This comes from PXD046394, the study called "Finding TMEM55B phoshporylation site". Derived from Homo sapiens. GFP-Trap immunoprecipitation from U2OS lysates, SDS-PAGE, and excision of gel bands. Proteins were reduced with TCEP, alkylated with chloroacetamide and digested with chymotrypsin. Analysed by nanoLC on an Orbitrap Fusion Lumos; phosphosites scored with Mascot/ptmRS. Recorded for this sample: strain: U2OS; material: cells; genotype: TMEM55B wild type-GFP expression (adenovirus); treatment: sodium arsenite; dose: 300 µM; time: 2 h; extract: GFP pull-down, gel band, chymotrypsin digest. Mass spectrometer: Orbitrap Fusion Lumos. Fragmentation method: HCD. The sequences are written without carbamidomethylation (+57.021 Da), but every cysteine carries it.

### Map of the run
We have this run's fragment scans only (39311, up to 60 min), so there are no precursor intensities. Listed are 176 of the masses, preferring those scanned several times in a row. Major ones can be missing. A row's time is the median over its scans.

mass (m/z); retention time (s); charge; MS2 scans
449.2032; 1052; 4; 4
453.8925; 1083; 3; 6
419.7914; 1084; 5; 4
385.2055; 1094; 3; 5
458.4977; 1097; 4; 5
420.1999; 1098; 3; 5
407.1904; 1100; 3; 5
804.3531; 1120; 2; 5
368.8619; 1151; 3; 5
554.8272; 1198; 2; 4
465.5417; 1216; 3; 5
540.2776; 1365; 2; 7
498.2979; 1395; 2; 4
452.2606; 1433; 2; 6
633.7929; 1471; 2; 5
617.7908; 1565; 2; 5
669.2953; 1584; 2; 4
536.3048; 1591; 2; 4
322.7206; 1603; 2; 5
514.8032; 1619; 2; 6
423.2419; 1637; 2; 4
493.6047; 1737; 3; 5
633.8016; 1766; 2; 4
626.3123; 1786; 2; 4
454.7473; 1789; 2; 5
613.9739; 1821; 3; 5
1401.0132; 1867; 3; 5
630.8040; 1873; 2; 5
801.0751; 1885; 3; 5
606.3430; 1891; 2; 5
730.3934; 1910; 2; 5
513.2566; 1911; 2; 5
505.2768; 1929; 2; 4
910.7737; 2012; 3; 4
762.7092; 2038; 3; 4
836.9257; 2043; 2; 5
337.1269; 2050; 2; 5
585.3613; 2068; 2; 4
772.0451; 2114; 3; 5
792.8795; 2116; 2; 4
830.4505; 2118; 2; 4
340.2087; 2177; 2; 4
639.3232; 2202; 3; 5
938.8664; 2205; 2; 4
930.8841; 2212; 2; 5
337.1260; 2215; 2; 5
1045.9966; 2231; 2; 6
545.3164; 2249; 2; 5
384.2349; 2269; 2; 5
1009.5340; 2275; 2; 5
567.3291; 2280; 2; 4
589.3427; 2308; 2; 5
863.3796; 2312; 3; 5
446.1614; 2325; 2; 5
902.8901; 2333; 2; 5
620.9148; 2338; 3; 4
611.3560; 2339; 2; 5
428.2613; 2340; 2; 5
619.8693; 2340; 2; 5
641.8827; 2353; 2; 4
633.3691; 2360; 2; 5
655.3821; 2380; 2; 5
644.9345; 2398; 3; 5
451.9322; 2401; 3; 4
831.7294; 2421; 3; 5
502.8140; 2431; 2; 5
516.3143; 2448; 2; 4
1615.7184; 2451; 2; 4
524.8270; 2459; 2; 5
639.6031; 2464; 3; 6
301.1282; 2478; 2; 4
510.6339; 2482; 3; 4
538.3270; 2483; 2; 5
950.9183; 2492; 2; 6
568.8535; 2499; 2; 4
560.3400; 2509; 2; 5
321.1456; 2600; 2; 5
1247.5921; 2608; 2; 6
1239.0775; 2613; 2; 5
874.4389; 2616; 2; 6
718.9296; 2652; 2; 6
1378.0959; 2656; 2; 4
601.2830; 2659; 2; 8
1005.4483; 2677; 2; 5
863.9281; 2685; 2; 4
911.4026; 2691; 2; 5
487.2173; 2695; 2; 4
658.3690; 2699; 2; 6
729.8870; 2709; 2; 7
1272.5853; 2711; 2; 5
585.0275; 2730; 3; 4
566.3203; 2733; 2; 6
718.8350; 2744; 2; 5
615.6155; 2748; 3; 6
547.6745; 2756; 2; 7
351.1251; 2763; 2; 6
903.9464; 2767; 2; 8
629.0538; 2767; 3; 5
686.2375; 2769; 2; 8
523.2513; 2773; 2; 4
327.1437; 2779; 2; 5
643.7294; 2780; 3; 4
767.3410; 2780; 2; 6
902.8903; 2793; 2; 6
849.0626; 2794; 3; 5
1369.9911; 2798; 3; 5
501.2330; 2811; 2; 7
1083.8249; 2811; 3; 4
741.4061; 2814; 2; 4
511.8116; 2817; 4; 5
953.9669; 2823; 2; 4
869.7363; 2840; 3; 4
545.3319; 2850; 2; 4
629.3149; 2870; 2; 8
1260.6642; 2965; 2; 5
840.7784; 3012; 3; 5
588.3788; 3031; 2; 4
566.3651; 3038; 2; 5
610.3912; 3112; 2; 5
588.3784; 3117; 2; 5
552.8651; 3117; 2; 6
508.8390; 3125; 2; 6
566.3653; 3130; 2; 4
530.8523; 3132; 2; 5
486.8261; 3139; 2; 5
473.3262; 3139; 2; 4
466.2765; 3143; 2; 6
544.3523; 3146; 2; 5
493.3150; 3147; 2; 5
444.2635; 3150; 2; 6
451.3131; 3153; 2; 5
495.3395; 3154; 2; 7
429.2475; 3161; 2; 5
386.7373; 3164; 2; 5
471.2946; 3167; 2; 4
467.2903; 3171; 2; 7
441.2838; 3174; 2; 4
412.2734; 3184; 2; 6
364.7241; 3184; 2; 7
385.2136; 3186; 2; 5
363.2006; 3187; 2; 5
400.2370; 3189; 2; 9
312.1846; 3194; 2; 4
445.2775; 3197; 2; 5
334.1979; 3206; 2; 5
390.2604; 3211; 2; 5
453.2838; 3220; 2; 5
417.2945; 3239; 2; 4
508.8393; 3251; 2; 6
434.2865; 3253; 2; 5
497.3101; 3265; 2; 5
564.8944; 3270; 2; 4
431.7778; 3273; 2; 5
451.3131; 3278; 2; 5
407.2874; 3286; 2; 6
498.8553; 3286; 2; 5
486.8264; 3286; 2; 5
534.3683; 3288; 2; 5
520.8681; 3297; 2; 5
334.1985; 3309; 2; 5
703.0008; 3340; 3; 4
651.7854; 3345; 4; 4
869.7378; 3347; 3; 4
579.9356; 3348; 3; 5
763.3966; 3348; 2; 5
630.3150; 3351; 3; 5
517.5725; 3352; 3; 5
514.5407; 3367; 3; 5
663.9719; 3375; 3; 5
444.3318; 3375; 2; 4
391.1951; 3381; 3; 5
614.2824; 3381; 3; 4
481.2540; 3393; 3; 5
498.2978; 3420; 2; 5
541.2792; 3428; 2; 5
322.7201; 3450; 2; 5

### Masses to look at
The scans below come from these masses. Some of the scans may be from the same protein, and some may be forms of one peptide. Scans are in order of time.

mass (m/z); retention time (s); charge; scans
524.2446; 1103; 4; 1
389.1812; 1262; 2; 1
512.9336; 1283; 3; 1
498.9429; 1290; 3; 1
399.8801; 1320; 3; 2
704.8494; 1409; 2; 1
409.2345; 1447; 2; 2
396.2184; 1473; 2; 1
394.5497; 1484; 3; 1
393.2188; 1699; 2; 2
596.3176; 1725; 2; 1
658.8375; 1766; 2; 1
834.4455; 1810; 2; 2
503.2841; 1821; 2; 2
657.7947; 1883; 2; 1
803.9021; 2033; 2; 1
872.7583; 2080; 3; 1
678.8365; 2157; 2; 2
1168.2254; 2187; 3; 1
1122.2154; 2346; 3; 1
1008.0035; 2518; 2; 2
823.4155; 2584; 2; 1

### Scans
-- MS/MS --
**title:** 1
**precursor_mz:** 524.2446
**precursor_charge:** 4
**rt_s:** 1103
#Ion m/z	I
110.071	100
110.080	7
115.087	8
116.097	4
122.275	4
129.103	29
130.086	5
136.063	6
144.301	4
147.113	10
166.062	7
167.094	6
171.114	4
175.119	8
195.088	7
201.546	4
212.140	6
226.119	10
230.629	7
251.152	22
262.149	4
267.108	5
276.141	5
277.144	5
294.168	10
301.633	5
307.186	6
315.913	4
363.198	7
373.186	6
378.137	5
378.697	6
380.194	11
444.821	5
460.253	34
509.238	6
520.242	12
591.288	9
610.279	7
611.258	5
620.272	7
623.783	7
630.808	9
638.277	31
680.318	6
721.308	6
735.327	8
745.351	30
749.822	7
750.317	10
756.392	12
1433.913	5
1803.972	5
Interpreted peaks:
y1 147.113
y5 520.242
y7 745.351
y12^2 680.318
b2 251.152
b3 380.194
b4 509.238
b5 638.277
b6 735.327
b10^2 611.258
y1-H2O 129.103
y1-NH3 130.086
b5-H2O 620.272
int. PQ 226.119
int. HE 267.108
int. M[Oxidation]K 276.141
immonium H 110.071
Proposed peptide: LHEEEPPQNM[Oxidation]KPQSGNDK
Estimated confidence: firm
Other candidates: none found
Source protein: Eukaryotic translation initiation factor 2A (EIF2A, Q9BY44)

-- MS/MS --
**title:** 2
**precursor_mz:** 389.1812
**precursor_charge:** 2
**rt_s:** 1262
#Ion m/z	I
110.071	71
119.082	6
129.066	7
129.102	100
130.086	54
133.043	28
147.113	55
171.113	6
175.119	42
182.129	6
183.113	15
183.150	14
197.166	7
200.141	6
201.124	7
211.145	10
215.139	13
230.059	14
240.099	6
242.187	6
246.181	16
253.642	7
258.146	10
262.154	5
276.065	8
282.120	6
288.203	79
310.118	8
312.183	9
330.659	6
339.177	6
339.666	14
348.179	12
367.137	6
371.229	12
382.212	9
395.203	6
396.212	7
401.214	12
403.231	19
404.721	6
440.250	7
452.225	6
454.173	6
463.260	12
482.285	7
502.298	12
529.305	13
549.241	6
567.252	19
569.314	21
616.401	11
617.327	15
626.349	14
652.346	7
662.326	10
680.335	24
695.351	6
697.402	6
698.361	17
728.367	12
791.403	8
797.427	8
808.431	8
Interpreted peaks:
y1 147.113
y2 246.181
y5 502.298
y6 662.326
b2 276.065
y1-H2O 129.102
y1-NH3 130.086
immonium C(cam) 133.043
Proposed peptide: DCAQGVK
Estimated confidence: good
Other candidates: none found
Source protein: Zinc finger protein 407 (ZNF407, Q9C0G0)

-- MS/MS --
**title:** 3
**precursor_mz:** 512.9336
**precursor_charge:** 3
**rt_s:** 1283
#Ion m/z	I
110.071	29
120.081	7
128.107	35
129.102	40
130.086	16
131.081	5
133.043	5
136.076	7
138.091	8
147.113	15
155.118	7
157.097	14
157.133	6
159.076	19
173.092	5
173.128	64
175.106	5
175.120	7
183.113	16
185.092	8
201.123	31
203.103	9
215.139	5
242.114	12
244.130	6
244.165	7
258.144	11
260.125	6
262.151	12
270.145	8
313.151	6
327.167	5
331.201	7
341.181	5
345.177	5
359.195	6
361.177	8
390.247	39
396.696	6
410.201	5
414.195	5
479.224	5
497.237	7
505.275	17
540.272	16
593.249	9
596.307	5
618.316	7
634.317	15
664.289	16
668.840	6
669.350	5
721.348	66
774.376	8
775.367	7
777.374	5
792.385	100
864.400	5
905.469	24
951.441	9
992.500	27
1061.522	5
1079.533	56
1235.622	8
Interpreted peaks:
y1 147.113
y3 390.247
y4 505.275
y5 634.317
y6 721.348
y6^2 361.177
y7 792.385
y7^2 396.696
y8 905.469
y9 992.500
y10 1079.533
y10^2 540.272
y12 1235.622
y12^2 618.316
y13^2 668.840
b2 201.123
b4 359.195
y1-H2O 129.102
y1-NH3 130.086
y7-H2O 774.376
y10-H2O 1061.522
b2-H2O 183.113
b4-H2O 341.181
a2 173.128
int. TG-CO 131.081
int. GV 157.097
int. TG 159.076
int. TT-CO 175.106
int. TT-H2O 185.092
int. TT 203.103
int. TTG-H2O 242.114
int. GVS 244.130
int. TGV 258.144
int. TTG 260.125
int. TGVS 345.177
Proposed peptide: VTTGVSSIASEDSRK
Estimated confidence: firm
Other candidates: none found
Source protein: Teneurin-2 (TENM2, Q9NT68)

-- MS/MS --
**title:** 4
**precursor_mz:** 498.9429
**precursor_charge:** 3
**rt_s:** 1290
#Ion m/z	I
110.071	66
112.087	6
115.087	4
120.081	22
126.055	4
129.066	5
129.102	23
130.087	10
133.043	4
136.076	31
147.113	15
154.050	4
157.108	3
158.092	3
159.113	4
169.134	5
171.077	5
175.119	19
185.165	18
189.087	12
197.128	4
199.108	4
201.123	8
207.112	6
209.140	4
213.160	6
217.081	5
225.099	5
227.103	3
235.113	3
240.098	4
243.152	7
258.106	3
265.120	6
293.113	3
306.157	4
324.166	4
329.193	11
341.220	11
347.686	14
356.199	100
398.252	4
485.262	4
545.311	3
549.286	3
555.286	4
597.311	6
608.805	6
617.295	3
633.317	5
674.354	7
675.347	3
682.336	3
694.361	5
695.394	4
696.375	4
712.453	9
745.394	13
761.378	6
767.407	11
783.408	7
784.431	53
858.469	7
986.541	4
Interpreted peaks:
y1 175.119
y3 329.193
y4^2 243.152
y6^2 356.199
y10^2 549.286
b3 398.252
b7 784.431
y1-H2O 157.108
y1-NH3 158.092
y5-NH3 597.311
y6-NH3 694.361
y6-NH3^2 347.686
b7-NH3 767.407
immonium R-NH3 112.087
Proposed peptide: RLQLSADPERPGR
Estimated confidence: good
Other candidates: none found
Source protein: Sharpin (SHARPIN, Q9H0F6)

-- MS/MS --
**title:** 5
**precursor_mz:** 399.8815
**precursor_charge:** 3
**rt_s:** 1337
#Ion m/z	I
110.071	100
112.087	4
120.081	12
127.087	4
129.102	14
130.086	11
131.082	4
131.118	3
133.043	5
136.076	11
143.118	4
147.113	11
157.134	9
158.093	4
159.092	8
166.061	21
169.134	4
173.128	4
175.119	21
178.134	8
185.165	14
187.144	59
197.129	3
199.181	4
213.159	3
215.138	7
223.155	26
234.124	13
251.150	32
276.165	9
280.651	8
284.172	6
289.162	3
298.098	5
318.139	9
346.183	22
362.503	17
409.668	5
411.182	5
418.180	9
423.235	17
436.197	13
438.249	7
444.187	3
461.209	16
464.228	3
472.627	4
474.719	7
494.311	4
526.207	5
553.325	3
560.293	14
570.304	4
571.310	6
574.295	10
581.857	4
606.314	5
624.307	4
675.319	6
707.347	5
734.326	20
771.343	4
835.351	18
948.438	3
Interpreted peaks:
y1 147.113
y2 284.172
y4 438.249
y6 624.307
y7 771.343
b2 213.159
y1-H2O 129.102
y1-NH3 130.086
y7-CH4SO 707.347
a2 185.165
immonium H 110.071
Proposed peptide: VITLM[Oxidation]DAPGHK
Estimated confidence: firm
Other candidates: none found
Source protein: HBS1-like protein (HBS1L, Q9Y450)
Probably co-isolated: LHICDHFTR/3 at m/z 400.20, with y1 175.119, b2 251.150, y2 276.165, y3 423.235, y4 560.293, y5 675.319, y6 835.351, y7 948.438

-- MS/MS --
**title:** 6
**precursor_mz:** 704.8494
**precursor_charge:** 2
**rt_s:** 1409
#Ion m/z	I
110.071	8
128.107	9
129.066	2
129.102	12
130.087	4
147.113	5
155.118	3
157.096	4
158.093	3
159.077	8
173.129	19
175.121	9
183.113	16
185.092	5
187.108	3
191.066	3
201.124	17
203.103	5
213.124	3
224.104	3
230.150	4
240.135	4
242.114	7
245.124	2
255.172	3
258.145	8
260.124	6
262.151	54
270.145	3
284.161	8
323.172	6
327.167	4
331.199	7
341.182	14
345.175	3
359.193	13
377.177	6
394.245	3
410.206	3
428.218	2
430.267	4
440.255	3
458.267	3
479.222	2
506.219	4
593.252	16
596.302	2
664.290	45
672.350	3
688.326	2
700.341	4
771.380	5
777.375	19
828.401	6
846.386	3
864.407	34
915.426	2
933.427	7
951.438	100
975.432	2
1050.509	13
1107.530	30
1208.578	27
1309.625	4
Compared with scan 3, the neutral mass is about 128.09 Da lighter. Recurring here: scan 3's b2 and b4. Moved by the same mass: that scan's y3 to 262.151 (y2 here), y4 to 377.177 (y3 here), y5 to 506.219 (y4 here), y6 to 593.252 (y5 here), y7 to 664.290 (y6 here).
Interpreted peaks:
y1 175.121
y2 262.151
y3 377.177
y4 506.219
y5 593.252
y6 664.290
y7 777.375
y8 864.407
y9 951.438
y10 1050.509
y11 1107.530
y12 1208.578
y13 1309.625
b2 201.124
b4 359.193
b5 458.267
y1-NH3 158.093
y2-NH3 245.124
y9-H2O 933.427
b2-H2O 183.113
b3-H2O 284.161
b4-H2O 341.182
b5-H2O 440.255
a2 173.129
a4 331.199
a5 430.267
int. GV-CO 129.102
int. GV 157.096
int. TG 159.077
int. TT-H2O 185.092
int. VS 187.108
int. TT 203.103
int. TGV-H2O 240.135
int. TTG-H2O 242.114
int. TGV 258.145
int. TTG 260.124
int. TGVS 345.175
Proposed peptide: VTTGVSSIASEDSR
Estimated confidence: firm
Other candidates: none found
Source protein: Teneurin-2 (TENM2, Q9NT68)

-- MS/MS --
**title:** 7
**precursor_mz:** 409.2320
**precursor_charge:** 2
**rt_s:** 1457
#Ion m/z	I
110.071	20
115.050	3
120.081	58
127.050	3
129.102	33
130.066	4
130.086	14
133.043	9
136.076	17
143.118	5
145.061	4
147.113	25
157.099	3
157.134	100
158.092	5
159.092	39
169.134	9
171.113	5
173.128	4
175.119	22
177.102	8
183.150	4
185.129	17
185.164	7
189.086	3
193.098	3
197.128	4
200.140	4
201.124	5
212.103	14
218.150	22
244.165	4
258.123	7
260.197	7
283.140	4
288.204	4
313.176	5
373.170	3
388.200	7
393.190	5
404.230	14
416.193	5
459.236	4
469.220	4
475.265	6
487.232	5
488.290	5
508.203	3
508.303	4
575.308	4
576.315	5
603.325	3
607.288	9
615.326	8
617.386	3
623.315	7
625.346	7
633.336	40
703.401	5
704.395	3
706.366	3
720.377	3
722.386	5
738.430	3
Interpreted peaks:
y1 147.113
y2 218.150
y3 404.230
y4 475.265
y5 576.315
y6 633.336
b2 185.129
y1-H2O 129.102
y1-NH3 130.086
y2-H2O 200.140
y2-NH3 201.124
y6-H2O 615.326
a2 157.134
int. LG-CO 143.118
int. LG 171.113
int. AW 258.123
int. GTAW 416.193
immonium W 159.092
Proposed peptide: ALGTAWAK
Estimated confidence: firm
Other candidates: none found
Source protein: Teneurin-2 (TENM2, Q9NT68)

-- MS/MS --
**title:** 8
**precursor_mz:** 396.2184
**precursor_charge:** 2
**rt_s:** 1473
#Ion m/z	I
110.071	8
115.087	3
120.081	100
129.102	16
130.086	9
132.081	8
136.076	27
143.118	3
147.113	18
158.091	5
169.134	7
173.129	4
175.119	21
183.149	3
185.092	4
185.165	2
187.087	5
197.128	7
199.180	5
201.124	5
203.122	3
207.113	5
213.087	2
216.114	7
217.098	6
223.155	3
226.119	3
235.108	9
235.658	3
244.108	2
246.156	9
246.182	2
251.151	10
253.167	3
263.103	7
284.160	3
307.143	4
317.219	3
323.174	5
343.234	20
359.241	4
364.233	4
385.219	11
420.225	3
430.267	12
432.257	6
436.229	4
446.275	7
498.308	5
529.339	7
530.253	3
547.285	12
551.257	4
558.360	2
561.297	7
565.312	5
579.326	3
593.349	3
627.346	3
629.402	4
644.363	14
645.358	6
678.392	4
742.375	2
Interpreted peaks:
y1 147.113
y2 246.182
y3 343.234
y4 430.267
y5 529.339
y6 644.363
b2 263.103
y1-H2O 129.102
y1-NH3 130.086
a2 235.108
int. PV-CO 169.134
int. SP 185.092
int. PV 197.128
int. VSP 284.160
immonium F 120.081
Proposed peptide: FDVSPVK
Estimated confidence: firm
Other candidates: none found
Source protein: Vacuolar protein sorting-associated protein 41 homolog (VPS41, P49754)

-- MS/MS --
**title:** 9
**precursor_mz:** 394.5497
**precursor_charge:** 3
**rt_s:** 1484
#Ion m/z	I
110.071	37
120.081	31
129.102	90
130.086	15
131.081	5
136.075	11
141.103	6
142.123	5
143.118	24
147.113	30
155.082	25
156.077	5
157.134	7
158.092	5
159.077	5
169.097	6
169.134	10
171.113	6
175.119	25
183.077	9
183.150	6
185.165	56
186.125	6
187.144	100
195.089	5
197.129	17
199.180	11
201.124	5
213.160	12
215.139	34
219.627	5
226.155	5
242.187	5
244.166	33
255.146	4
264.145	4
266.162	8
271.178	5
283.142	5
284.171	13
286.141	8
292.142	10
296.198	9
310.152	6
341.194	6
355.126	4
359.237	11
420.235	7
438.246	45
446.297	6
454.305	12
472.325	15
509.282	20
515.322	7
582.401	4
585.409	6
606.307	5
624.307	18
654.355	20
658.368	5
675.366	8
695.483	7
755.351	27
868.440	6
Relative to scan 5, the neutral mass is about 16.00 Da lighter. Recurring here: scan 5's b2, y1, y2, y4 and y6. Moved by the same mass: scan 5's y7 to 755.351.
Interpreted peaks:
y1 147.113
y2 284.171
y3 341.194
y4 438.246
y4^2 219.627
y5 509.282
y5^2 255.146
y6 624.307
y7 755.351
y8 868.440
b2 213.160
y1-H2O 129.102
y1-NH3 130.086
y2-H2O 266.162
y4-H2O 420.235
y6-H2O 606.307
b3-H2O 296.198
a2 185.165
int. PGH 292.142
immonium H 110.071
Proposed peptide: VITLMDAPGHK
Estimated confidence: firm
Other candidates: none found
Source protein: HBS1-like protein (HBS1L, Q9Y450)

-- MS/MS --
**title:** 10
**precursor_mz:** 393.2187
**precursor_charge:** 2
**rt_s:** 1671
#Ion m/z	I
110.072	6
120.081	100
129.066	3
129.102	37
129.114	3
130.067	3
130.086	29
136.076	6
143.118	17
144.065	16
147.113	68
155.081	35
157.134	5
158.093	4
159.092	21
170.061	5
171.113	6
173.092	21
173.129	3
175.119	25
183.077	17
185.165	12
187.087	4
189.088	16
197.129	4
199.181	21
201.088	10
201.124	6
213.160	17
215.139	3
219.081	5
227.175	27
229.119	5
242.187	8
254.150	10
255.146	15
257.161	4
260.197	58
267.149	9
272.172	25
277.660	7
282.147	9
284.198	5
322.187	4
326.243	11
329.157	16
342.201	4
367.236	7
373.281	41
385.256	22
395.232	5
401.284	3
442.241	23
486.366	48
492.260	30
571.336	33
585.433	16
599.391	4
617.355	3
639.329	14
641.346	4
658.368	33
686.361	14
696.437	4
Interpreted peaks: nothing assigned
Proposed peptide: unidentified

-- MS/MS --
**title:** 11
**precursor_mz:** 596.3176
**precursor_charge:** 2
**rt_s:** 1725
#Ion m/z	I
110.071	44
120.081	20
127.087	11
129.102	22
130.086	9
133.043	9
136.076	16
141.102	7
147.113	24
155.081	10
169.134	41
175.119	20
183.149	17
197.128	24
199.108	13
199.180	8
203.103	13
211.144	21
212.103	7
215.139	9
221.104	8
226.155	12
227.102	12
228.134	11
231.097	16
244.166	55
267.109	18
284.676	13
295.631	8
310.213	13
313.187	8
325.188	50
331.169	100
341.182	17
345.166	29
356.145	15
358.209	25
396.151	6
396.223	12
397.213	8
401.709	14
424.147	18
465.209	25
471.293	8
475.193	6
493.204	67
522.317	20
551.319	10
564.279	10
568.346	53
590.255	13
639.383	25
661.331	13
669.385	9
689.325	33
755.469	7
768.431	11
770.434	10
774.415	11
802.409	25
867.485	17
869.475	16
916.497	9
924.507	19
Interpreted peaks:
y1 175.119
y4 522.317
y5 669.385
y6 770.434
y7 867.485
y8 924.507
immonium H 110.071
immonium F 120.081
Proposed peptide: [Acetyl]-AGPGPTFPLHR
Estimated confidence: good
Other candidates: none found
Source protein: Ankyrin repeat domain-containing protein 13D (ANKRD13D, Q6ZTN6)

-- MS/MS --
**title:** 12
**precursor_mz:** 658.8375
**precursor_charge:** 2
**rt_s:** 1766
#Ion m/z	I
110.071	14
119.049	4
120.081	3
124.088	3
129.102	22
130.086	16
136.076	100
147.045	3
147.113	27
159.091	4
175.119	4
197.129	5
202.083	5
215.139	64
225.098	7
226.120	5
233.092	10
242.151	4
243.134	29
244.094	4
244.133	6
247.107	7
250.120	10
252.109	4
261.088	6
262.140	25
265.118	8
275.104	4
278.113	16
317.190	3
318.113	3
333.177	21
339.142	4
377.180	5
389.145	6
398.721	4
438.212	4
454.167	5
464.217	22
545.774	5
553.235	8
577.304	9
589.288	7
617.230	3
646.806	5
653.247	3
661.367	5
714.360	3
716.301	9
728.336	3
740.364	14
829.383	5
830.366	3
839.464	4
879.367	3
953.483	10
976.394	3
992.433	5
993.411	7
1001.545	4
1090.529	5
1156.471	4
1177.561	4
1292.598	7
Interpreted peaks:
y1 147.113
y9 1001.545
b2 202.083
b8 829.383
y1-H2O 129.102
y1-NH3 130.086
Proposed peptide: SNNPLSSELDLK
Estimated confidence: good
Other candidates: SNNPLSSELLDK [speculative]
The order of two neighbouring residues is in doubt.
Source protein: Teneurin-2 (TENM2, Q9NT68)
Probably co-isolated: LEYNYNSHNVYIMADK/3 at m/z 658.64, with b2 243.134, y2 262.140, y3 333.177, y4 464.217, y5 577.304, y6 740.364, y8 953.483, y9 1090.529, y10 1177.561

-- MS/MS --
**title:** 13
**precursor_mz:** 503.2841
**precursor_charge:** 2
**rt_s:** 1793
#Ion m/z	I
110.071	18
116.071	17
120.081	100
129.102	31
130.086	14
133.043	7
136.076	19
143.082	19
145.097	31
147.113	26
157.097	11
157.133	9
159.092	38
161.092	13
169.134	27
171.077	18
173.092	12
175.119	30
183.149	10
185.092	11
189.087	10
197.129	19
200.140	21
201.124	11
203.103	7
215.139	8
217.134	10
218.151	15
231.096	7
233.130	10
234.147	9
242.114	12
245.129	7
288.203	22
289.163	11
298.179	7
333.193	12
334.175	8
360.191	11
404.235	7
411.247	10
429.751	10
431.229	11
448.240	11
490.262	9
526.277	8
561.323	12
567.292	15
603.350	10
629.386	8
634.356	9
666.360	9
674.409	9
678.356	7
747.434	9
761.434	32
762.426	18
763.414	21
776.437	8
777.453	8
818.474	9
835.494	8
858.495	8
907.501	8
Interpreted peaks:
y1 147.113
y2 218.151
y4 448.240
y5 561.323
y6 674.409
y7 761.434
y8 858.495
y8^2 429.751
b2 245.129
y1-H2O 129.102
y1-NH3 130.086
y2-H2O 200.140
y2-NH3 201.124
a2 217.134
int. PSL 298.179
immonium F 120.081
Proposed peptide: FPSLLTEAK
Estimated confidence: firm
Other candidates: none found
Source protein: DCN1-like protein 3 (DCUN1D3, Q8IWE4)

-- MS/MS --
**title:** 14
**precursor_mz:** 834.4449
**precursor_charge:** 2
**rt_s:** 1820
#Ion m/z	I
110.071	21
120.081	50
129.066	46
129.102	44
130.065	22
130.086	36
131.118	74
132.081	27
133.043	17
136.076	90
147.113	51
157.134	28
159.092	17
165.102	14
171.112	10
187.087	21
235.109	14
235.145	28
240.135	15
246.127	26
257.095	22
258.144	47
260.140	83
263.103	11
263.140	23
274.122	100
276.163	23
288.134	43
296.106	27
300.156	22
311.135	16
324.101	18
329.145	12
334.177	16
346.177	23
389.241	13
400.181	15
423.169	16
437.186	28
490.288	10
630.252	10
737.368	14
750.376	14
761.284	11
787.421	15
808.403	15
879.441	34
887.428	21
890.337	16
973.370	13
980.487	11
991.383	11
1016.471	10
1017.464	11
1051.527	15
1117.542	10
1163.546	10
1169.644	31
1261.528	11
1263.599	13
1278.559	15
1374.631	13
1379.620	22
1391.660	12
Interpreted peaks: nothing assigned
Proposed peptide: no confident match
Part of the spectrum fits: TWTDFEHMETIEK/2 at m/z 833.87, with y1 147.113, b2 288.134, y3 389.241, y4 490.288, y6 750.376, y7 887.428, y8 1016.471, y9 1163.546, y10 1278.559, y11 1379.620

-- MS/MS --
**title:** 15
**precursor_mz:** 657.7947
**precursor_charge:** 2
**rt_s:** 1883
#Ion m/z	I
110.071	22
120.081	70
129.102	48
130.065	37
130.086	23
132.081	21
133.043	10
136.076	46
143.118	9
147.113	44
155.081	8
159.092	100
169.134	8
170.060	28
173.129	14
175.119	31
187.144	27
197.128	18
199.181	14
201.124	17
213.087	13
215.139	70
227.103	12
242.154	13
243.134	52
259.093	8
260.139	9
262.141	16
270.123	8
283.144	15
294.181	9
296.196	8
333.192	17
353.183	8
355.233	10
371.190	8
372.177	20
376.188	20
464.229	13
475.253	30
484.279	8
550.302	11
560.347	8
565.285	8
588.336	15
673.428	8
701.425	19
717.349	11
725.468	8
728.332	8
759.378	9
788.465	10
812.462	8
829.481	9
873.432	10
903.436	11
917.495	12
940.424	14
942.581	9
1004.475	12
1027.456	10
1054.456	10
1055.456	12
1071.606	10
Interpreted peaks:
y1 147.113
y2 333.192
y3 464.229
y4 565.285
y7 940.424
y8 1027.456
y1-H2O 129.102
y1-NH3 130.086
b2-H2O 270.123
a2 260.139
immonium Y 136.076
immonium W 159.092
Proposed peptide: WTSPDYTMWK
Estimated confidence: firm
Other candidates: none found
Source protein: Teneurin-2 (TENM2, Q9NT68)
Probably co-isolated: IEELQLIVNDK/2 at m/z 657.37, with b2 243.134, y2 262.141, b3 372.177, y4 475.253, y5 588.336, y7 829.481, y9 1071.606

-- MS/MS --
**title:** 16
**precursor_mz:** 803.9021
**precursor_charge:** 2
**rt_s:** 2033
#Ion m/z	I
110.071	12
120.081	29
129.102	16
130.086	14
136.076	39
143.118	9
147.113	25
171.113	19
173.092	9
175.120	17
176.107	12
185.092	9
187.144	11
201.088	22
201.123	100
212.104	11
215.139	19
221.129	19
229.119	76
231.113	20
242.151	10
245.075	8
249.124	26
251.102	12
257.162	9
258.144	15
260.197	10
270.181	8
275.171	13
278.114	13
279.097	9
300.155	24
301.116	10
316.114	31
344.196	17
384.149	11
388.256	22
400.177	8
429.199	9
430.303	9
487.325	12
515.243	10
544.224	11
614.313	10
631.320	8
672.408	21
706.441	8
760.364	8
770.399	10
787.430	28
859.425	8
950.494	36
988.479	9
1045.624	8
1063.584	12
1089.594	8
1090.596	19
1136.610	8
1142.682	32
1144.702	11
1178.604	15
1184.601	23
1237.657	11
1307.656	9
Interpreted peaks:
y1 147.113
y2 275.171
y3 388.256
y4 487.325
y6 672.408
y7 787.430
y8 950.494
y9 1063.584
y10 1178.604
y11 1307.656
b2 229.119
b3 300.155
b4 429.199
b5 544.224
y1-H2O 129.102
y1-NH3 130.086
y2-H2O 257.162
y2-NH3 258.144
y7-NH3 770.399
a2 201.123
int. AE-CO 173.092
int. AE 201.088
int. LQ 242.151
int. ED 245.075
int. YD-CO 251.102
int. YD 279.097
int. DGQ 301.116
int. AED 316.114
immonium Y 136.076
Proposed peptide: DLAEDLYDGQVLQK
Estimated confidence: firm
Other candidates: none found
Source protein: Alpha-parvin (PARVA, Q9NVD7)

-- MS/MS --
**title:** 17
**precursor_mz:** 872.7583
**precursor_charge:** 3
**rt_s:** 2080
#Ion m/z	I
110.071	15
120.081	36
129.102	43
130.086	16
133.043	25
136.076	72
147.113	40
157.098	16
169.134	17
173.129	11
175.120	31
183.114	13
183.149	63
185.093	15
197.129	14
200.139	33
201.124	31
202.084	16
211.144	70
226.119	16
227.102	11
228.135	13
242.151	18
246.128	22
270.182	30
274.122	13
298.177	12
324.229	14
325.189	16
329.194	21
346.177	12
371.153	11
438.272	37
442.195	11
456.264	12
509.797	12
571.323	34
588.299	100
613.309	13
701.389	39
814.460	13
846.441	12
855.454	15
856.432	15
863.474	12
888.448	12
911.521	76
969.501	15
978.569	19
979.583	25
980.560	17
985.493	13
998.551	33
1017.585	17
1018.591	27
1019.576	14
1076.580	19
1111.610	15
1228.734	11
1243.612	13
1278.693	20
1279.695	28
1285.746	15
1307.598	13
Interpreted peaks:
y1 147.113
y5^2 246.128
y6 588.299
y7 701.389
y8 814.460
y9 911.521
y9^2 456.264
y10 998.551
b2 157.098
b3 270.182
b9 969.501
y1-NH3 130.086
y2-H2O 200.139
y2-NH3 201.124
a2 129.102
int. LSP 298.177
int. PIL 324.229
int. PSDAA 442.195
immonium C(cam) 133.043
Proposed peptide: GVLVDEENICESCLSPILPSDAAK
Estimated confidence: good
Other candidates: none found
Source protein: Vacuolar protein sorting-associated protein 41 homolog (VPS41, P49754)

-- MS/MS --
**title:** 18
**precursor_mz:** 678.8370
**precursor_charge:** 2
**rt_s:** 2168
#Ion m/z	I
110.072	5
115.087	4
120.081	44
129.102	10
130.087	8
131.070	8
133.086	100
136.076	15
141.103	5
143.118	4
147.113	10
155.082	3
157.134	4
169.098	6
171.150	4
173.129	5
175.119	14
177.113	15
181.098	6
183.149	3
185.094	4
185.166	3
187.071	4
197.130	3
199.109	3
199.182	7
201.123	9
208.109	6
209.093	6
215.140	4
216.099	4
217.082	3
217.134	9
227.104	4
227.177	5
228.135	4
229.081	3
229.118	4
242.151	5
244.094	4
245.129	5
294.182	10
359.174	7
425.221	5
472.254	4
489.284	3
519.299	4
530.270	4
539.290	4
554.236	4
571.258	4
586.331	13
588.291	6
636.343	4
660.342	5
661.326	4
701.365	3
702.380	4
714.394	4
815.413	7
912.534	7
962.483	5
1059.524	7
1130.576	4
Interpreted peaks:
y1 147.113
y2 294.182
y3 425.221
y4 588.291
y5 701.365
y6 815.413
y7 962.483
y8 1059.524
y8^2 530.270
y9 1130.576
b2 227.104
y1-H2O 129.102
y1-NH3 130.087
y4-NH3 571.258
b2-H2O 209.093
a2 199.109
int. PFN 359.174
int. PFNL 472.254
immonium F 120.081
immonium Y 136.076
Proposed peptide: EPAPFNLYMFK
Estimated confidence: firm
Other candidates: none found
Source protein: Teneurin-2 (TENM2, Q9NT68)

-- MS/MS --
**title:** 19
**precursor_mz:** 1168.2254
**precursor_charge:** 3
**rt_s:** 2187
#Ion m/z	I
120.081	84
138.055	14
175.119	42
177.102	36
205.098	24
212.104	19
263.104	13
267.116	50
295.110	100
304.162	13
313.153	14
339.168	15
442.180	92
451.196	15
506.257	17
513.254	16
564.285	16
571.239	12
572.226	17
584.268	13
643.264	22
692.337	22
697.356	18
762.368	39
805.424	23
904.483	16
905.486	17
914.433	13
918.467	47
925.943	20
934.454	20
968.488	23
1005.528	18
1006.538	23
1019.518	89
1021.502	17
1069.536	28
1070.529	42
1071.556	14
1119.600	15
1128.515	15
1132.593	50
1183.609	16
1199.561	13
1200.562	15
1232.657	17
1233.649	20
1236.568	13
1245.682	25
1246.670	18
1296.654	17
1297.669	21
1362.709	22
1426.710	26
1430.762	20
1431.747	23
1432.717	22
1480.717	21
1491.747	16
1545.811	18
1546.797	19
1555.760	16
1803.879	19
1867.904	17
Interpreted peaks:
y1 175.119
y2 304.162
y4 506.257
y6 762.368
y8 918.467
y9 1019.518
y10 1132.593
y11 1245.682
y13 1430.762
y14 1545.811
y27^2 1480.717
b2 295.110
b3 442.180
a2 267.116
int. PPPYEL 697.356
immonium F 120.081
Proposed peptide: MYFVPPPYELSESQASEN[Deamidated]GQLITGVQQTTER at M+2
Estimated confidence: good
Other candidates: none found
Source protein: Teneurin-2 (TENM2, Q9NT68)

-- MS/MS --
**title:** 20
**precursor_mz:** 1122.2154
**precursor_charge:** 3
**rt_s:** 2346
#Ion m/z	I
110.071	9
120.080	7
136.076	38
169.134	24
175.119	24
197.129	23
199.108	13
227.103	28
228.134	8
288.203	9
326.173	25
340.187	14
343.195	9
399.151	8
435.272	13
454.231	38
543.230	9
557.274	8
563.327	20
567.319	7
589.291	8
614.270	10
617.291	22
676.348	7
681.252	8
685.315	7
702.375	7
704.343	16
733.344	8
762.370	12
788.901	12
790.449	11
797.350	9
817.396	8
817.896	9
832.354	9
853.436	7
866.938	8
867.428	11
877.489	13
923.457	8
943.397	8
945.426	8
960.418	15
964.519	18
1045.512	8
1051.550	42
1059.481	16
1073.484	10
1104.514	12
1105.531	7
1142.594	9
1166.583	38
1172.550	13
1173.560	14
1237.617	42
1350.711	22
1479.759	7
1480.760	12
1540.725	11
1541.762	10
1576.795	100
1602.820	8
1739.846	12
Interpreted peaks:
y1 175.119
y2 288.203
y3 435.272
y4 563.327
y6 790.449
y7 877.489
y8 964.519
y9 1051.550
y10 1166.583
y11 1237.617
y12 1350.711
y13 1479.759
y14 1576.795
y14^2 788.901
y15 1739.846
y26^2 1540.725
b2 228.134
b7 797.350
b8 960.418
b9 1059.481
b10 1172.550
b8-NH3 943.397
int. PV-CO 169.134
int. PV 197.129
int. PE-CO 199.108
int. PE 227.103
int. PVE 326.173
int. PEL 340.187
int. PVEQ 454.231
int. PVEQY 617.291
immonium F 120.080
immonium Y 136.076
b10 M+1 1173.560
y13 M+1 1480.760
Proposed peptide: VQGYEGYYVLPVEQYPELADSSSNIQFLR
Estimated confidence: firm
Other candidates: none found
Source protein: Teneurin-2 (TENM2, Q9NT68)

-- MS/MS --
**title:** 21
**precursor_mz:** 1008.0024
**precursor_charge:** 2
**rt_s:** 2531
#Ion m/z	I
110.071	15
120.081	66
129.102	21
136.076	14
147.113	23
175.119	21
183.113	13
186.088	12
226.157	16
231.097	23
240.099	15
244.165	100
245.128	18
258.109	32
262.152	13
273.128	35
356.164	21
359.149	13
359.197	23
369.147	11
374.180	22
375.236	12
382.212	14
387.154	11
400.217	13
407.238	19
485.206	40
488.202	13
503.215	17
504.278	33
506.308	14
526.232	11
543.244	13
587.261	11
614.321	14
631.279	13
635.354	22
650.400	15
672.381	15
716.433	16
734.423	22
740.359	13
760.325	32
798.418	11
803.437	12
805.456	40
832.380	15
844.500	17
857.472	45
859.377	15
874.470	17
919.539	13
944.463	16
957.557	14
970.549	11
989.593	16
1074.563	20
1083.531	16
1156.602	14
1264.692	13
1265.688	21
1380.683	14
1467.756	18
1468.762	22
Interpreted peaks:
y1 147.113
y2 244.165
y3 359.197
y6 672.381
y8 857.472
y9 970.549
y11 1156.602
b2 273.128
b3 374.180
b4 503.215
b5 631.279
b6 760.325
b7 859.377
y1-H2O 129.102
b3-H2O 356.164
b4-H2O 485.206
a2 245.128
int. IGQT 400.217
int. TEQE 488.202
Proposed peptide: [Acetyl]-MVTEQEVDAIGQTLVDPK
Estimated confidence: firm
Other candidates: none found
Source protein: Deoxyhypusine hydroxylase (DOHH, Q9BU89)

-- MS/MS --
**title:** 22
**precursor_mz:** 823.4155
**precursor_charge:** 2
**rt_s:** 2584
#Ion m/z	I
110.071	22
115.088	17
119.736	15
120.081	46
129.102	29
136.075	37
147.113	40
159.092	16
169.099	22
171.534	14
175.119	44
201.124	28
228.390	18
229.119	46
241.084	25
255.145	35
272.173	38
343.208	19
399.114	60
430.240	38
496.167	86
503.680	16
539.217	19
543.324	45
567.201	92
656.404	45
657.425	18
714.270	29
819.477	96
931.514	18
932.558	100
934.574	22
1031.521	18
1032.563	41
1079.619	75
Interpreted peaks:
y1 175.119
y2 272.173
y3 343.208
y4 430.240
y5 543.324
y6 656.404
y7 819.477
y8 932.558
y9 1079.619
b4 399.114
b5 496.167
b6 567.201
b7 714.270
y2-NH3 255.145
int. PA 169.099
int. LS 201.124
immonium F 120.081
immonium Y 136.075
Proposed peptide: [Gln->pyro-Glu]-QDGDPAFLYLLSAPR
Estimated confidence: firm
Other candidates: none found
Source protein: Sharpin (SHARPIN, Q9H0F6)

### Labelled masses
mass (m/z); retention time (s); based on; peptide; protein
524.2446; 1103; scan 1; LHEEEPPQNM[Oxidation]KPQSGNDK; EIF2A
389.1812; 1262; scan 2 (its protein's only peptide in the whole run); DCAQGVK; ZNF407 (rests on one peptide)
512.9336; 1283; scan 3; VTTGVSSIASEDSRK; TENM2
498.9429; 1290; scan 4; RLQLSADPERPGR; SHARPIN
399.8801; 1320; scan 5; VITLM[Oxidation]DAPGHK; HBS1L
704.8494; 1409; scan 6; VTTGVSSIASEDSR; TENM2
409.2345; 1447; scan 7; ALGTAWAK; TENM2
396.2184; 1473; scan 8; FDVSPVK; VPS41
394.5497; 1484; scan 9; VITLMDAPGHK; HBS1L
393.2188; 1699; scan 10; not assigned; -
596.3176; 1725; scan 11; [Acetyl]-AGPGPTFPLHR; ANKRD13D
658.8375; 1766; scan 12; SNNPLSSELDLK; TENM2
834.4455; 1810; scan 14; not assigned; -
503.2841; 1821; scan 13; FPSLLTEAK; DCUN1D3
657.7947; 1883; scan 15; WTSPDYTMWK; TENM2
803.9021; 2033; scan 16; DLAEDLYDGQVLQK; PARVA
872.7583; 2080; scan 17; GVLVDEENICESCLSPILPSDAAK; VPS41
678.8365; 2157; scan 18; EPAPFNLYMFK; TENM2
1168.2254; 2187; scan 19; MYFVPPPYELSESQASEN[Deamidated]GQLITGVQQTTER at M+2; TENM2
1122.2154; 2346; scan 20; VQGYEGYYVLPVEQYPELADSSSNIQFLR; TENM2
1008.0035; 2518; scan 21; [Acetyl]-MVTEQEVDAIGQTLVDPK; DOHH
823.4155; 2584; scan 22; [Gln->pyro-Glu]-QDGDPAFLYLLSAPR; SHARPIN

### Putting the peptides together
- Scans 3, 6, 7, 12, 15, 18, 19 and 20: 8 peptides of Teneurin-2 (TENM2, Q9NT68). These scans cover residues 2437-2446, 2451-2473, 2502-2532, 2581-2595, 2703-2710 and 2739-2767 of its 2774 residues.
- Scans 4 and 22: 2 peptides of Sharpin (SHARPIN, Q9H0F6). These scans cover residues 43-55 and 290-304 of its 387 residues.
- Scans 8 and 17: 2 peptides of Vacuolar protein sorting-associated protein 41 homolog (VPS41, P49754). These scans cover residues 80-86 and 782-805 of its 854 residues.